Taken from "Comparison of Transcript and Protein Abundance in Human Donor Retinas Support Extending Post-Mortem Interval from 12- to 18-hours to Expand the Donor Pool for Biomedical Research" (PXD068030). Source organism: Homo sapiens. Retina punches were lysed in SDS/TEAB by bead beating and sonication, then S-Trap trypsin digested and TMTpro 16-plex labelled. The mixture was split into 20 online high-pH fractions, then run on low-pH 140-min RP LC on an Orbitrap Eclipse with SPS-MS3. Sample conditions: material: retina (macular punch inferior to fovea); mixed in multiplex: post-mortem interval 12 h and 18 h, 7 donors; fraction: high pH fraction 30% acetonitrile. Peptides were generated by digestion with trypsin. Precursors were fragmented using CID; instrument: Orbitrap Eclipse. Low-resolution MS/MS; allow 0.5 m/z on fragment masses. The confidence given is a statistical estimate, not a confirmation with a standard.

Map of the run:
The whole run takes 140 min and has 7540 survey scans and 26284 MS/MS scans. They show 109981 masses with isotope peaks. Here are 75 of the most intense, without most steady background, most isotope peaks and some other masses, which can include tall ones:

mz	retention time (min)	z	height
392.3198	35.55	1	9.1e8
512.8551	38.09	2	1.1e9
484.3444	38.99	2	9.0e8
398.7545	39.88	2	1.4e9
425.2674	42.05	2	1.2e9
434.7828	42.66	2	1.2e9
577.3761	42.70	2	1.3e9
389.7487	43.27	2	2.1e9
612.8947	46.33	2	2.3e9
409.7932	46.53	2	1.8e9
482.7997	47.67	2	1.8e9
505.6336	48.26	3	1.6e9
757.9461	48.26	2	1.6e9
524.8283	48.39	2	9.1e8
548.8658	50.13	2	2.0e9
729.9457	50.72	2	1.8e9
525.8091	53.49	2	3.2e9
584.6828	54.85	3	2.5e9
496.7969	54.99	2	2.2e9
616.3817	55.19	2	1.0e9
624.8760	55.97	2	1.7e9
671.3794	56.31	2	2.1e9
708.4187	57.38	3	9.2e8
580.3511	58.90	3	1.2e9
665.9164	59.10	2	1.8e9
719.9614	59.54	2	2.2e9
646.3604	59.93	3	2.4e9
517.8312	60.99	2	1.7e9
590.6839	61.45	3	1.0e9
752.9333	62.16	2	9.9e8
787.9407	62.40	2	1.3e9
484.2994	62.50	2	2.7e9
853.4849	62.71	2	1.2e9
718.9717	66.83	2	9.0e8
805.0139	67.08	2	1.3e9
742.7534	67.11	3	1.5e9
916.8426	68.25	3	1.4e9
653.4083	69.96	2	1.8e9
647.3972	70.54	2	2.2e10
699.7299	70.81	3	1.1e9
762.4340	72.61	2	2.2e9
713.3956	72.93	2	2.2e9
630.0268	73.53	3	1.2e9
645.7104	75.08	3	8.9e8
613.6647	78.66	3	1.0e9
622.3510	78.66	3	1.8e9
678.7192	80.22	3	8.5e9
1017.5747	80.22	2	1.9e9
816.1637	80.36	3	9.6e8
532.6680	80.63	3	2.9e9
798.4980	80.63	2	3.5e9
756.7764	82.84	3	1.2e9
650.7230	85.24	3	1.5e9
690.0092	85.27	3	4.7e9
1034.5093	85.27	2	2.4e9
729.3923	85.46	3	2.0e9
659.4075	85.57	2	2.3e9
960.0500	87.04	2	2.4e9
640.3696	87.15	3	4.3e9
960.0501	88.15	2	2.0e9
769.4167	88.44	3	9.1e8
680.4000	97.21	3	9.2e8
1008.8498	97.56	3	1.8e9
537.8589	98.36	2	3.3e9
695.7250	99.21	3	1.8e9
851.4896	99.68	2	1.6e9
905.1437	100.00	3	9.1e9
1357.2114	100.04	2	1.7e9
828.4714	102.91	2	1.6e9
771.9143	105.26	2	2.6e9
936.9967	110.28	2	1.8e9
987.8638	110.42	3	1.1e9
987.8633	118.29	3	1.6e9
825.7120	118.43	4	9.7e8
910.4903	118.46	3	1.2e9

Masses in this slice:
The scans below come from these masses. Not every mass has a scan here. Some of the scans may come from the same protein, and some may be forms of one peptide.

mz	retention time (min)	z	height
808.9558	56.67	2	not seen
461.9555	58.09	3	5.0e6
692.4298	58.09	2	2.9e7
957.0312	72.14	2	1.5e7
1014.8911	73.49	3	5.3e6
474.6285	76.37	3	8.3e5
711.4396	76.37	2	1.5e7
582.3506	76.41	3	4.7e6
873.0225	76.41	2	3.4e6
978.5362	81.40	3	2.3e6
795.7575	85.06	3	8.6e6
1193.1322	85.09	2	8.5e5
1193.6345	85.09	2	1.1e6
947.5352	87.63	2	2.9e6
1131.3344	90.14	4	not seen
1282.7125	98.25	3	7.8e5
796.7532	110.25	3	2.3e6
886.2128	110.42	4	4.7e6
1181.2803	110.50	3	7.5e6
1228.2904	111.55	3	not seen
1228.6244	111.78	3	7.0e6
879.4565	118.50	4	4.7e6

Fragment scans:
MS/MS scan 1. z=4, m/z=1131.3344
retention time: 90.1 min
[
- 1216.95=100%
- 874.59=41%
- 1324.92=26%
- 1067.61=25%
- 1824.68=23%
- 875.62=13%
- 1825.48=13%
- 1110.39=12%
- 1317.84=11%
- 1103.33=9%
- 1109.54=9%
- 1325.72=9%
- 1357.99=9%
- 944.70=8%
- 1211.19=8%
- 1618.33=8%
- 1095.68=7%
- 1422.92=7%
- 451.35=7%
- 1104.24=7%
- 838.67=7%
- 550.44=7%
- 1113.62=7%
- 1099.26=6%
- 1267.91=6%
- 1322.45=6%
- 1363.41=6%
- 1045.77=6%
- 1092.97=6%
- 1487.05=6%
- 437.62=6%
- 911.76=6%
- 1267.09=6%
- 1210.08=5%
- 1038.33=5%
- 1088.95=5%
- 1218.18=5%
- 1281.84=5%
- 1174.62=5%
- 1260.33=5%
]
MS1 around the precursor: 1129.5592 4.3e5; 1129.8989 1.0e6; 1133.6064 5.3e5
Best candidate: [TMTpro]-QTRPVQSWLC[Carbamidomethyl]DPDAMEQGETPLTM[Oxidation]LQSQVPNIVK[TMTpro] picked at isotope +1
Probability correct: 0.85
Competing matches: something unlisted (0.15)
What each peak is: y1+ = 451.35, y2+ = 550.44, y5+ = 874.59, y19++ = 1216.95, b11++ = 838.67, b15++ = 1045.77, b16++ = 1110.39, b19++ = 1267.09, b22++ = 1422.92, b29++ = 1824.68, y21++ or b20++ = 1317.84, y5+ 13C = 875.62

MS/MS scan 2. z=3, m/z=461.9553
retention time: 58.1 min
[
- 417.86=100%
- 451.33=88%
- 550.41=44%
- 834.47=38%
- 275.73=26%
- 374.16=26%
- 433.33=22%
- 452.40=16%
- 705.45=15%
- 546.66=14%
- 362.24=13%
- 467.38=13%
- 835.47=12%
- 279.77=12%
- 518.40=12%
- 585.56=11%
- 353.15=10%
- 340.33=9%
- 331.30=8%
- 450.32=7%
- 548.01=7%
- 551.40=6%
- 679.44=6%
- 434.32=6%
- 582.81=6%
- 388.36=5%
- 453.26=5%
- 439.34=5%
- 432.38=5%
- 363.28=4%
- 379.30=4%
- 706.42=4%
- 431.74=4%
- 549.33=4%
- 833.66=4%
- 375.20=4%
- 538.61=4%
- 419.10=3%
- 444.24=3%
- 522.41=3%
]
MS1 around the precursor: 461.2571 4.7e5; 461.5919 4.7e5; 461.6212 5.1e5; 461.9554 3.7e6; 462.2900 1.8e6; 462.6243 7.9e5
Best candidate: [TMTpro]-GVPFEVK[TMTpro]
Probability correct: 0.90
What each peak is: y1+ = 451.33, y2+ = 550.41, y2++ = 275.73, y3+ = 679.44, y3++ = 340.33, b1+ = 362.24, b3++ = 279.77, b4+ = 705.45, b4++ = 353.15, b5+ = 834.47, b5++ = 417.86, b6++ = 467.38, a2+ or y1-H2O+ = 433.33, b1+ 13C = 363.28, y1+ 13C = 452.40, y2+ 13C = 551.40, b4+ 13C = 706.42, b5+ 13C = 835.47

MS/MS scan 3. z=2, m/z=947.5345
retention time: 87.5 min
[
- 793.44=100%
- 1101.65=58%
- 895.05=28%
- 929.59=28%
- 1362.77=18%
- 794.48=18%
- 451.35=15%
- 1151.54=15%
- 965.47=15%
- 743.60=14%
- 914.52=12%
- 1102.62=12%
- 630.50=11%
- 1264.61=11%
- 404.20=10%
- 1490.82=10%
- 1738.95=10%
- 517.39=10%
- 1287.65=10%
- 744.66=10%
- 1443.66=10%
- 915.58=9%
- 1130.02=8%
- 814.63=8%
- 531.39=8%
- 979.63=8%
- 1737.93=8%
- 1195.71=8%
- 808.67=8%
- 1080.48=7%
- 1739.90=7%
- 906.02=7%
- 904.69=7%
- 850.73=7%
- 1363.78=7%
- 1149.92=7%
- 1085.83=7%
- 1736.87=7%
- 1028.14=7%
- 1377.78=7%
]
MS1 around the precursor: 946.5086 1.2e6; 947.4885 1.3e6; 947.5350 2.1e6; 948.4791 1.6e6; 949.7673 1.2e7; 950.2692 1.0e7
Best candidate: [TMTpro]-VLILADGDPSSFLSR
Probability correct: 0.99
What each peak is: y7+ = 793.44, y9+ = 965.47, y10+ = 1080.48, y11+ = 1151.54, y12+ = 1264.61, y13+ = 1377.78, y14+ = 1490.82, b1+ = 404.20, b2+ = 517.39, b3+ = 630.50, b4+ = 743.60, b5+ = 814.63, b6+ = 929.59, b8+ = 1101.65, y7+ 13C = 794.48, b8+ 13C = 1102.62

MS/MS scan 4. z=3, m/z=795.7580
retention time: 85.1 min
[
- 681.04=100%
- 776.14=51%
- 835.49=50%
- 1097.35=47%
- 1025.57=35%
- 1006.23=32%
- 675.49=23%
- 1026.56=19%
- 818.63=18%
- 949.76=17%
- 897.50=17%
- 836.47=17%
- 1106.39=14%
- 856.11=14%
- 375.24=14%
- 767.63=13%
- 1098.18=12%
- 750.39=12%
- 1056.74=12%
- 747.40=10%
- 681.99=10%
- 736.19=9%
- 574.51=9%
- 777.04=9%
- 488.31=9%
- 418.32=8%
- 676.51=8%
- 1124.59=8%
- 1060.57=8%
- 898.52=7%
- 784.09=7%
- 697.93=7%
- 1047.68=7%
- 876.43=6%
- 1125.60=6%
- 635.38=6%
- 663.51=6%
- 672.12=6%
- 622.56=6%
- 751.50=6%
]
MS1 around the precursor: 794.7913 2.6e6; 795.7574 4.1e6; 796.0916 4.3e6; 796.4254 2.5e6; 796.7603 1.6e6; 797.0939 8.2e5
Best candidate: [TMTpro]-LTGVC[Carbamidomethyl]PQSNVQFDFLTVR
Probability correct: 0.99
What each peak is: y3+ = 375.24, y4+ = 488.31, y5+ = 635.38, y6+ = 750.39, y7+ = 897.50, y8+ = 1025.57, y9+ = 1124.59, y11++ = 663.51, y13++ = 776.14, y14++ = 856.11, b1+ = 418.32, b4+ = 675.49, b5+ = 835.49, b7+ = 1060.57, b8++ = 574.51, b10++ = 681.04, b12++ = 818.63, b13++ = 876.43, b14++ = 949.76, b15++ = 1006.23, b16++ = 1056.74, b17++ = 1106.39, b9-H2O++ = 622.56, b10-H2O++ = 672.12, b11-H2O++ = 736.19, b16-H2O++ = 1047.68, b17-H2O++ = 1097.35, b4+ 13C = 676.51, y6+ 13C = 751.50, b5+ 13C = 836.47, y7+ 13C = 898.52, y8+ 13C = 1026.56, y9+ 13C = 1125.60

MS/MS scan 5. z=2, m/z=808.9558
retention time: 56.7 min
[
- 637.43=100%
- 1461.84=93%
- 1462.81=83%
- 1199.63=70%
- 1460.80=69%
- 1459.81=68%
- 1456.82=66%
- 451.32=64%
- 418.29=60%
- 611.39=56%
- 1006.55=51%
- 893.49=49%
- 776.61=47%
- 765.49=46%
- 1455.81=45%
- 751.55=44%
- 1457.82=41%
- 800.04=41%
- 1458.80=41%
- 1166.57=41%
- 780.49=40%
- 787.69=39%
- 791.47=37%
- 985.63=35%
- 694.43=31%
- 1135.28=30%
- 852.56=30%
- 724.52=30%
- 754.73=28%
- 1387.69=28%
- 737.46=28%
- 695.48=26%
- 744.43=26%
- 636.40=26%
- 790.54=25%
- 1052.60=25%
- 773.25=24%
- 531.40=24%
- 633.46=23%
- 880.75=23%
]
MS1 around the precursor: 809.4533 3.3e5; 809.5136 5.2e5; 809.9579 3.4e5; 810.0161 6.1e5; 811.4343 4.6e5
Best candidate: [TMTpro]-LSMEQIC[Carbamidomethyl]K[TMTpro]
Probability correct: 0.99
What each peak is: y1+ = 451.32, y2+ = 611.39, y3+ = 724.52, y4+ = 852.56, y7+ = 1199.63, b1+ = 418.29, b3+ = 636.40, b4+ = 765.49, b5+ = 893.49, b6+ = 1006.55, b7+ = 1166.57, a4+ = 737.46, precursor-H2O++ = 800.04

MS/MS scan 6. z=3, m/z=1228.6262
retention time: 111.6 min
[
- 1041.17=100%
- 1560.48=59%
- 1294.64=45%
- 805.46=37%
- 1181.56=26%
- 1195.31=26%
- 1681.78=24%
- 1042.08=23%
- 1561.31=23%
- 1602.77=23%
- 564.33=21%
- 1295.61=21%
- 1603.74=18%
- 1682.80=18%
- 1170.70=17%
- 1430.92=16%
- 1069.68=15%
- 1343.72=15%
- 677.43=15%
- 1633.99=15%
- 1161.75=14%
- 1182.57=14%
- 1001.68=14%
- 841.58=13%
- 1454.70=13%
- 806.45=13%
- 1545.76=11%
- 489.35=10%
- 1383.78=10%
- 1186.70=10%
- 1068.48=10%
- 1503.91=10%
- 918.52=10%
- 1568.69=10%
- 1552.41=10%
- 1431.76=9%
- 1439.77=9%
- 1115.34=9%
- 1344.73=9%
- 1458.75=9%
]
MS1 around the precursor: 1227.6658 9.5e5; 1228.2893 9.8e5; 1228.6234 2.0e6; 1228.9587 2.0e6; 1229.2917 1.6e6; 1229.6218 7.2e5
Best candidate: [TMTpro]-AISC[Carbamidomethyl]M[Oxidation]GQIIC[Carbamidomethyl]NLGDNLGSDLPNTLQIFLER picked at isotope +1
Probability correct: 0.99
What each peak is: y4+ = 564.33, y5+ = 677.43, y6+ = 805.46, y7+ = 918.52, y11+ = 1343.72, y12+ = 1458.75, y13+ = 1545.76, y14+ = 1602.77, y18++ = 1001.68, y20++ = 1115.34, y21++ = 1195.31, b2+ = 489.35, b7+ = 1068.48, b8+ = 1181.56, b9+ = 1294.64, b10+ = 1454.70, b11+ = 1568.69, b12+ = 1681.78, b12++ = 841.58, b16++ = 1041.17, b17++ = 1069.68, b19++ = 1170.70, b24++ = 1439.77, b25++ = 1503.91, b26++ = 1560.48, b27++ = 1633.99, b19-H2O++ = 1161.75, b24-H2O++ = 1430.92, y6+ 13C = 806.45, b8+ 13C = 1182.57, b9+ 13C = 1295.61, y11+ 13C = 1344.73, y14+ 13C = 1603.74, b12+ 13C = 1682.80

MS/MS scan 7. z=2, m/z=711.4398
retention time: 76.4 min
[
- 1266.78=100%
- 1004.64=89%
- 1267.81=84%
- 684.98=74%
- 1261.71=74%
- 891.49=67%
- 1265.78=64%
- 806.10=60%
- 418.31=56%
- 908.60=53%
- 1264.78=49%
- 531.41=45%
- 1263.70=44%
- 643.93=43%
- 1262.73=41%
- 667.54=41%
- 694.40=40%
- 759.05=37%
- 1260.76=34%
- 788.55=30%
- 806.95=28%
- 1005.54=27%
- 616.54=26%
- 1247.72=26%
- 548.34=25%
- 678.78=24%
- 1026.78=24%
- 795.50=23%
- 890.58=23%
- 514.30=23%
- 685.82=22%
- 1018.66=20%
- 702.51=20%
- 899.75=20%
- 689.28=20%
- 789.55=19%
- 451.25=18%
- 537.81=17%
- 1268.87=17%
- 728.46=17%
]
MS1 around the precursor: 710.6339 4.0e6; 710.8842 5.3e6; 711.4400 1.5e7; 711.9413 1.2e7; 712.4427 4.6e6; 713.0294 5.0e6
Best candidate: [TMTpro]-LIYTLPLER
Probability correct: 0.99
What each peak is: y4+ = 514.30, y6+ = 728.46, y7+ = 891.49, y8+ = 1004.64, b1+ = 418.31, b2+ = 531.41, b3+ = 694.40, b4+ = 795.50, b5+ = 908.60, b8+ = 1247.72, b5-H2O+ = 890.58, precursor-H2O++ = 702.51, y8+ 13C = 1005.54

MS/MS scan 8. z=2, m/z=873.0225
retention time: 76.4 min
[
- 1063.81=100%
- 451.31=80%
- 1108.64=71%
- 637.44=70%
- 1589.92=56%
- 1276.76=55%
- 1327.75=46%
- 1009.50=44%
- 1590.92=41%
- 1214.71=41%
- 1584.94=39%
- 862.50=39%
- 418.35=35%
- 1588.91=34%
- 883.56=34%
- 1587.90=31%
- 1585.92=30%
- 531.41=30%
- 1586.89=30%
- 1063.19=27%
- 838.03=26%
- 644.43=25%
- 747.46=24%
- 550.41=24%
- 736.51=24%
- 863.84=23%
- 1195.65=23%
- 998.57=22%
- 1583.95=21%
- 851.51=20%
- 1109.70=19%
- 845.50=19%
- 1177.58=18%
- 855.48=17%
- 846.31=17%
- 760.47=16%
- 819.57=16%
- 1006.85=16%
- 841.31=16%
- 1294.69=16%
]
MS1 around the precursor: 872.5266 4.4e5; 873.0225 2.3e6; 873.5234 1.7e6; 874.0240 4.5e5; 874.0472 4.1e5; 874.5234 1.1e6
Best candidate: [TMTpro]-LLSEDFVSVK[TMTpro]
Probability correct: 0.99
What each peak is: y1+ = 451.31, y2+ = 550.41, y3+ = 637.44, y4+ = 736.51, y5+ = 883.56, y6+ = 998.57, y8+ = 1214.71, y9+ = 1327.75, b1+ = 418.35, b2+ = 531.41, b4+ = 747.46, b5+ = 862.50, b6+ = 1009.50, b7+ = 1108.64, b8+ = 1195.65, b9+ = 1294.69, b5-NH3+ = 845.50, b8-H2O+ = 1177.58, b9-H2O+ = 1276.76, precursor-H2O++ = 863.84, b7+ 13C = 1109.70

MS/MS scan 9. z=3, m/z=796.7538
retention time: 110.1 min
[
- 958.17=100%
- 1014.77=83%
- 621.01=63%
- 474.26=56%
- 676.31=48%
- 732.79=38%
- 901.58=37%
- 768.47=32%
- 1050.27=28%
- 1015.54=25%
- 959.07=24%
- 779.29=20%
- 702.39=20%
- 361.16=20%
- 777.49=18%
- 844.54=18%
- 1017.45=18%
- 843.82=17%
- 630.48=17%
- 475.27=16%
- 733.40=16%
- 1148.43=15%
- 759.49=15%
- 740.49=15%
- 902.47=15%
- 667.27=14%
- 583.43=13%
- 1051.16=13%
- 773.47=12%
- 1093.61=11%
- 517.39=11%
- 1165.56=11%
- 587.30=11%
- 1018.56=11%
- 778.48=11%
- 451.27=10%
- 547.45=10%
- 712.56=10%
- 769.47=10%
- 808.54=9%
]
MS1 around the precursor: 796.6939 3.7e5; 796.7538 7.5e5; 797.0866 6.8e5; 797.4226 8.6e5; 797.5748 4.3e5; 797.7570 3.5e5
Best candidate: [TMTpro]-VILFSTQFMDEADILADR
Probability correct: 0.99
What each peak is: y3+ = 361.16, y4+ = 474.26, y5+ = 587.30, y6+ = 702.39, y7+ = 773.47, y8+ = 902.47, y9+ = 1017.45, y10+ = 1148.43, y12++ = 712.56, b2+ = 517.39, b3+ = 630.48, b4+ = 777.49, b7+ = 1093.61, b7++ = 547.45, b8++ = 621.01, b11++ = 808.54, b12++ = 843.82, b13++ = 901.58, b14++ = 958.17, b15++ = 1014.77, b16++ = 1050.27, b4-H2O+ = 759.49, y4+ 13C = 475.27, b4+ 13C = 778.48, y9+ 13C = 1018.56

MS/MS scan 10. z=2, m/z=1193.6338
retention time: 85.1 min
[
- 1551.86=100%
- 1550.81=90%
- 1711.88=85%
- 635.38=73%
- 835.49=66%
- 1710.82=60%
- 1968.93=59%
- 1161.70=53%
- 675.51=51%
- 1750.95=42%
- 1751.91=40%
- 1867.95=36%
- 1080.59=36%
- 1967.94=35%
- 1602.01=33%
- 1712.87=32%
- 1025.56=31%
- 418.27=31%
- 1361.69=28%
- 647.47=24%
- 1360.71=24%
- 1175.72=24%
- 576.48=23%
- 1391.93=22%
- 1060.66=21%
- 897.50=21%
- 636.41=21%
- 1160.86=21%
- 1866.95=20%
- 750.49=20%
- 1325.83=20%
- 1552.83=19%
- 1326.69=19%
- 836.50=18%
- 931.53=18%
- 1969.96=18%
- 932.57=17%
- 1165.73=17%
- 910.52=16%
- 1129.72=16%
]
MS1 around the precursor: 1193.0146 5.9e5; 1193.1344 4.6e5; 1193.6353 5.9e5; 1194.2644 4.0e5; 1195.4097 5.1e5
Best candidate: [TMTpro]-LTGVC[Carbamidomethyl]PQSNVQFDFLTVR picked at isotope +1
Probability correct: 0.99
What each peak is: y5+ = 635.38, y6+ = 750.49, y7+ = 897.50, y8+ = 1025.56, y11+ = 1325.83, y13+ = 1550.81, y14+ = 1710.82, y16+ = 1866.95, y17+ = 1967.94, b1+ = 418.27, b3+ = 576.48, b4+ = 675.51, b5+ = 835.49, b6+ = 932.57, b7+ = 1060.66, b10+ = 1360.71, b13+ = 1750.95, b8-H2O+ = 1129.72, a4+ = 647.47, y5+ 13C = 636.41, b5+ 13C = 836.50, y11+ 13C = 1326.69, y13+ 13C = 1551.86, b13+ 13C = 1751.91

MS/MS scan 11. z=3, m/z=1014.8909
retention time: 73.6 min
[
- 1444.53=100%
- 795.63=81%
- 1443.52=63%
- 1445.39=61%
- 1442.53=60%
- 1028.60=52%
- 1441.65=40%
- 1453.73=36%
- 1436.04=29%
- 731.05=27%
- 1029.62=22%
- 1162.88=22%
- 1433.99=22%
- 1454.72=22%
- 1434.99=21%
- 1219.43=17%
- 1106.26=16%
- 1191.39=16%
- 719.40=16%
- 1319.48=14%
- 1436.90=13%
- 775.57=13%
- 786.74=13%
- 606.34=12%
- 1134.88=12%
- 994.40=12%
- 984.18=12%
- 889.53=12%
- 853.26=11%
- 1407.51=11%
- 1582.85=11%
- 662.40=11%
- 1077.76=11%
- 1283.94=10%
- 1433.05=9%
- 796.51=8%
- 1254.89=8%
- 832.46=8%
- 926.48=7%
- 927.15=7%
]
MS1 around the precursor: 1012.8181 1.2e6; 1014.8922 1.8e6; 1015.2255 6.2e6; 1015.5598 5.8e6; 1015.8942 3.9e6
Best candidate: [TMTpro]-TANALNSTNFDEK[TMTpro]PVIIASC[Carbamidomethyl]LR
Probability correct: 0.99
What each peak is: y5+ = 606.34, y6+ = 719.40, y7+ = 832.46, y9+ = 1028.60, y10++ = 731.05, y11++ = 795.63, y12++ = 853.26, y13++ = 926.48, y16++ = 1077.76, y17++ = 1134.88, y18++ = 1191.39, y20++ = 1283.94, y21++ = 1319.48, b4+ = 662.40, b5+ = 775.57, b6+ = 889.53, b11+ = 1453.73, b12+ = 1582.85, b15++ = 1106.26, b16++ = 1162.88, b17++ = 1219.43, b18++ = 1254.89, y9+ 13C = 1029.62, b11+ 13C = 1454.72

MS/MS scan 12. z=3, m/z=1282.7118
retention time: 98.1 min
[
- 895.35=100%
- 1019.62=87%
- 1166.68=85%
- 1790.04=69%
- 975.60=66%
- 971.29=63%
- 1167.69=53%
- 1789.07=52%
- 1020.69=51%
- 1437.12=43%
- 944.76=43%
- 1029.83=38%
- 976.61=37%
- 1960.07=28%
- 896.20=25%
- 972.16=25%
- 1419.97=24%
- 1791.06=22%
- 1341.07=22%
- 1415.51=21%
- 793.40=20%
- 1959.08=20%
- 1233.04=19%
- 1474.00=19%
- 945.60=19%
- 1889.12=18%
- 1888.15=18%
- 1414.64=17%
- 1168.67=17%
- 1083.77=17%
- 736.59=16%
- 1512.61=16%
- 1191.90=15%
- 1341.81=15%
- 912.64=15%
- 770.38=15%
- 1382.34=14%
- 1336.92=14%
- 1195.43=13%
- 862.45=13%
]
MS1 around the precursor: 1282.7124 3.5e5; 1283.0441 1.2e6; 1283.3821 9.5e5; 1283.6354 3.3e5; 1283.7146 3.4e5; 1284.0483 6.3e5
Best candidate: [TMTpro]-QDSNLIGPEGGVLSSTVVPQVQAVFPEGALTK[TMTpro]
Probability correct: 0.90
What each peak is: y4+ = 736.59, y5+ = 793.40, y7+ = 1019.62, y8+ = 1166.68, y10+ = 1336.92, y14+ = 1789.07, y14++ = 895.35, y15+ = 1888.15, y15++ = 944.76, b5+ = 862.45, b6+ = 975.60, b17+ = 1959.08, b18++ = 1029.83, b21++ = 1191.90, b24++ = 1341.07, b25++ = 1414.64, b17-H2O++ = 971.29, b6+ 13C = 976.61, y7+ 13C = 1020.69, y8+ 13C = 1167.69, y14+ 13C = 1790.04, y15+ 13C = 1889.12, b17+ 13C = 1960.07

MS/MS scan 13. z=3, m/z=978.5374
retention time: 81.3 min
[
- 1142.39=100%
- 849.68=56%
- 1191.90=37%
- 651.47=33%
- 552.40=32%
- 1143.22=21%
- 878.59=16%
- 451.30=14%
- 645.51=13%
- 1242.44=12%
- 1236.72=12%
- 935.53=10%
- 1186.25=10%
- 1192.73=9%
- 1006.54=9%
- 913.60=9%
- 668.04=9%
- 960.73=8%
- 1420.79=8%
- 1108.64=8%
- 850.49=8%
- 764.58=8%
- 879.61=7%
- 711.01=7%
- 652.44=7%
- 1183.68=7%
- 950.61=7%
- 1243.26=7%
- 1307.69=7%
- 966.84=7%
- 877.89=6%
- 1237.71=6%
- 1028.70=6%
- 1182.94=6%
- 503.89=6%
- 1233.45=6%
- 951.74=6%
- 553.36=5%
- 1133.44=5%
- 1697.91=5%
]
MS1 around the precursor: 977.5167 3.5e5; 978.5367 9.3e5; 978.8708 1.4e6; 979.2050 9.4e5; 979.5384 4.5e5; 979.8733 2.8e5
Best candidate: [TMTpro]-NQM[Oxidation]QIASTLLNYGAETNIVTK[TMTpro]
Probability correct: 0.99
What each peak is: y1+ = 451.30, y2+ = 552.40, y3+ = 651.47, y4+ = 764.58, y5+ = 878.59, y7+ = 1108.64, y9+ = 1236.72, b5+ = 935.53, b6+ = 1006.54, b6++ = 503.89, b9+ = 1307.69, b10+ = 1420.79, b10++ = 711.01, b12+ = 1697.91, b12++ = 849.68, b13++ = 877.89, b14++ = 913.60, b16++ = 1028.70, b18++ = 1142.39, b19++ = 1191.90, b20++ = 1242.44, y2+ 13C = 553.36, y3+ 13C = 652.44, y5+ 13C = 879.61, y9+ 13C = 1237.71

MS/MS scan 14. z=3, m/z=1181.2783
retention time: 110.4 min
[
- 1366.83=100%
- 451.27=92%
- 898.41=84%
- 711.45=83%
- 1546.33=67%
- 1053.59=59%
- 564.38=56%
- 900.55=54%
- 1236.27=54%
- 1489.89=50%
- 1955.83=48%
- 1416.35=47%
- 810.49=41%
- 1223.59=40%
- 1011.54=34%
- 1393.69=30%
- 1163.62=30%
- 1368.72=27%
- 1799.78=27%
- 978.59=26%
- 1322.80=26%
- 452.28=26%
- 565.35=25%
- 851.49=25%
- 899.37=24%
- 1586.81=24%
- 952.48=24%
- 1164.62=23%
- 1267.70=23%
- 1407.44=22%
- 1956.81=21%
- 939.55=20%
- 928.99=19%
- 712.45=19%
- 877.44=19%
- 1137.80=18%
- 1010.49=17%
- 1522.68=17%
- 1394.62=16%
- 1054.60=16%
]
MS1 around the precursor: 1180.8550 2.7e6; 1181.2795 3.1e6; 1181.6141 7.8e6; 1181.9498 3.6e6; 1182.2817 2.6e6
Best candidate: [TMTpro]-DLDSYPDLGIENYGVSMTTLNEVFLK[TMTpro]
Probability correct: 0.99
What each peak is: y1+ = 451.27, y2+ = 564.38, y3+ = 711.45, y4+ = 810.49, y5+ = 939.55, y6+ = 1053.59, y8+ = 1267.70, y9+ = 1368.72, y11+ = 1586.81, y15++ = 1010.49, y21++ = 1322.80, b5+ = 898.41, b8+ = 1223.59, b10+ = 1393.69, b11+ = 1522.68, b13+ = 1799.78, b13++ = 900.55, b14++ = 928.99, b15+ = 1955.83, b15++ = 978.59, b18++ = 1137.80, b22++ = 1366.83, b23++ = 1416.35, b24++ = 1489.89, b25++ = 1546.33, b20-H2O++ = 1236.27, b23-H2O++ = 1407.44, y1+ 13C = 452.28, y2+ 13C = 565.35, y3+ 13C = 712.45, b5+ 13C = 899.37, y6+ 13C = 1054.60, b10+ 13C = 1394.62, b15+ 13C = 1956.81

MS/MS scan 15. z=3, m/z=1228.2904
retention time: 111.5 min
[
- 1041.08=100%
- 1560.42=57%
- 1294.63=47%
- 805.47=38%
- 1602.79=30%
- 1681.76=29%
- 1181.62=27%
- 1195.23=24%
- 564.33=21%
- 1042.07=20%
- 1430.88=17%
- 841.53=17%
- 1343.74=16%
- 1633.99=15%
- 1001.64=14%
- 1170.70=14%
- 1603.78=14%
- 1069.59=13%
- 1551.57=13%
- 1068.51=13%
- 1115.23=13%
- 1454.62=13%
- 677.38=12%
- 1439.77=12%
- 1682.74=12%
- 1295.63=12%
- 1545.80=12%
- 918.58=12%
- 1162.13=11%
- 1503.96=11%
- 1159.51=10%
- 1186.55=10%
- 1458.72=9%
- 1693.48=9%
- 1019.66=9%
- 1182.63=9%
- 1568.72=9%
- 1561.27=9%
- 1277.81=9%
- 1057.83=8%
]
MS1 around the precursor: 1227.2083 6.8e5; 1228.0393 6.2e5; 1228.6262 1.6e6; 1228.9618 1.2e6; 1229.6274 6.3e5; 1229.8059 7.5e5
Best candidate: [TMTpro]-AISC[Carbamidomethyl]M[Oxidation]GQIIC[Carbamidomethyl]NLGDNLGSDLPNTLQIFLER
Probability correct: 0.99
What each peak is: y4+ = 564.33, y5+ = 677.38, y6+ = 805.47, y7+ = 918.58, y8+ = 1019.66, y11+ = 1343.74, y12+ = 1458.72, y13+ = 1545.80, y14+ = 1602.79, y18++ = 1001.64, y20++ = 1115.23, y21++ = 1195.23, b7+ = 1068.51, b8+ = 1181.62, b9+ = 1294.63, b10+ = 1454.62, b11+ = 1568.72, b12+ = 1681.76, b12++ = 841.53, b16++ = 1041.08, b17++ = 1069.59, b19++ = 1170.70, b24++ = 1439.77, b25++ = 1503.96, b26++ = 1560.42, b27++ = 1633.99, b24-H2O++ = 1430.88, y21-NH3++ or y21-H2O++ = 1186.55, b8+ 13C = 1182.63, b9+ 13C = 1295.63, y14+ 13C = 1603.78, b12+ 13C = 1682.74

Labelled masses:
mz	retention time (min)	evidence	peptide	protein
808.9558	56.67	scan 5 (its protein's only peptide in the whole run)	[TMTpro]-LSMEQIC[Carbamidomethyl]K[TMTpro]	SIK3 (rests on one peptide)
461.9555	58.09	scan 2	[TMTpro]-GVPFEVK[TMTpro]	AIMP1
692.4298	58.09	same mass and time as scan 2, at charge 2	[TMTpro]-GVPFEVK[TMTpro]	AIMP1
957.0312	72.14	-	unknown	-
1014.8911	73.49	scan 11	[TMTpro]-TANALNSTNFDEK[TMTpro]PVIIASC[Carbamidomethyl]LR	ABCA8
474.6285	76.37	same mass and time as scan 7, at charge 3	[TMTpro]-LIYTLPLER	ABCA8
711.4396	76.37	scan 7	[TMTpro]-LIYTLPLER	ABCA8
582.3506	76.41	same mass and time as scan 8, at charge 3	[TMTpro]-LLSEDFVSVK[TMTpro]	SPATA20
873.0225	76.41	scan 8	[TMTpro]-LLSEDFVSVK[TMTpro]	SPATA20
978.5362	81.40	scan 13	[TMTpro]-NQM[Oxidation]QIASTLLNYGAETNIVTK[TMTpro]	ANK2
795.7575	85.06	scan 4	[TMTpro]-LTGVC[Carbamidomethyl]PQSNVQFDFLTVR	ABCA8
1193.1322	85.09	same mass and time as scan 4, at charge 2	[TMTpro]-LTGVC[Carbamidomethyl]PQSNVQFDFLTVR	ABCA8
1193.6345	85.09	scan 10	[TMTpro]-LTGVC[Carbamidomethyl]PQSNVQFDFLTVR picked at isotope +1	ABCA8
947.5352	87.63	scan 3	[TMTpro]-VLILADGDPSSFLSR	SPATA20
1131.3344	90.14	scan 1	[TMTpro]-QTRPVQSWLC[Carbamidomethyl]DPDAMEQGETPLTM[Oxidation]LQSQVPNIVK[TMTpro] picked at isotope +1	CAND1
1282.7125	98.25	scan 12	[TMTpro]-QDSNLIGPEGGVLSSTVVPQVQAVFPEGALTK[TMTpro]	ANK2
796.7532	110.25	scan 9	[TMTpro]-VILFSTQFMDEADILADR	ABCA8
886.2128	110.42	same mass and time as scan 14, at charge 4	[TMTpro]-DLDSYPDLGIENYGVSMTTLNEVFLK[TMTpro]	ABCA8
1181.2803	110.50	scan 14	[TMTpro]-DLDSYPDLGIENYGVSMTTLNEVFLK[TMTpro]	ABCA8
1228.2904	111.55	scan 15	[TMTpro]-AISC[Carbamidomethyl]M[Oxidation]GQIIC[Carbamidomethyl]NLGDNLGSDLPNTLQIFLER	CAND1
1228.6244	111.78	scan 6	[TMTpro]-AISC[Carbamidomethyl]M[Oxidation]GQIIC[Carbamidomethyl]NLGDNLGSDLPNTLQIFLER picked at isotope +1	CAND1
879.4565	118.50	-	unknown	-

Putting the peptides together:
- Scans 1, 6 and 15: 2 peptides of Cullin-associated NEDD8-dissociated protein 1 (CAND1, Q86VP6). These scans cover residues 404-437 and 589-618 of its 1230 residues.
- Scans 3 and 8: 2 peptides of Spermatogenesis-associated protein 20 (SPATA20, Q8TB22). These scans cover residues 129-138 and 731-745 of its 786 residues.
- Scans 4, 7, 9, 10, 11 and 14: 5 peptides of ABC-type organic anion transporter ABCA8 (ABCA8, O94911). These scans cover residues 559-576, 667-684, 746-754, 764-789 and 1265-1286 of its 1621 residues.
- Scans 12 and 13: 2 peptides of Ankyrin-2 (ANK2, Q01484). These scans cover residues 640-660 and 1159-1190 of its 3957 residues.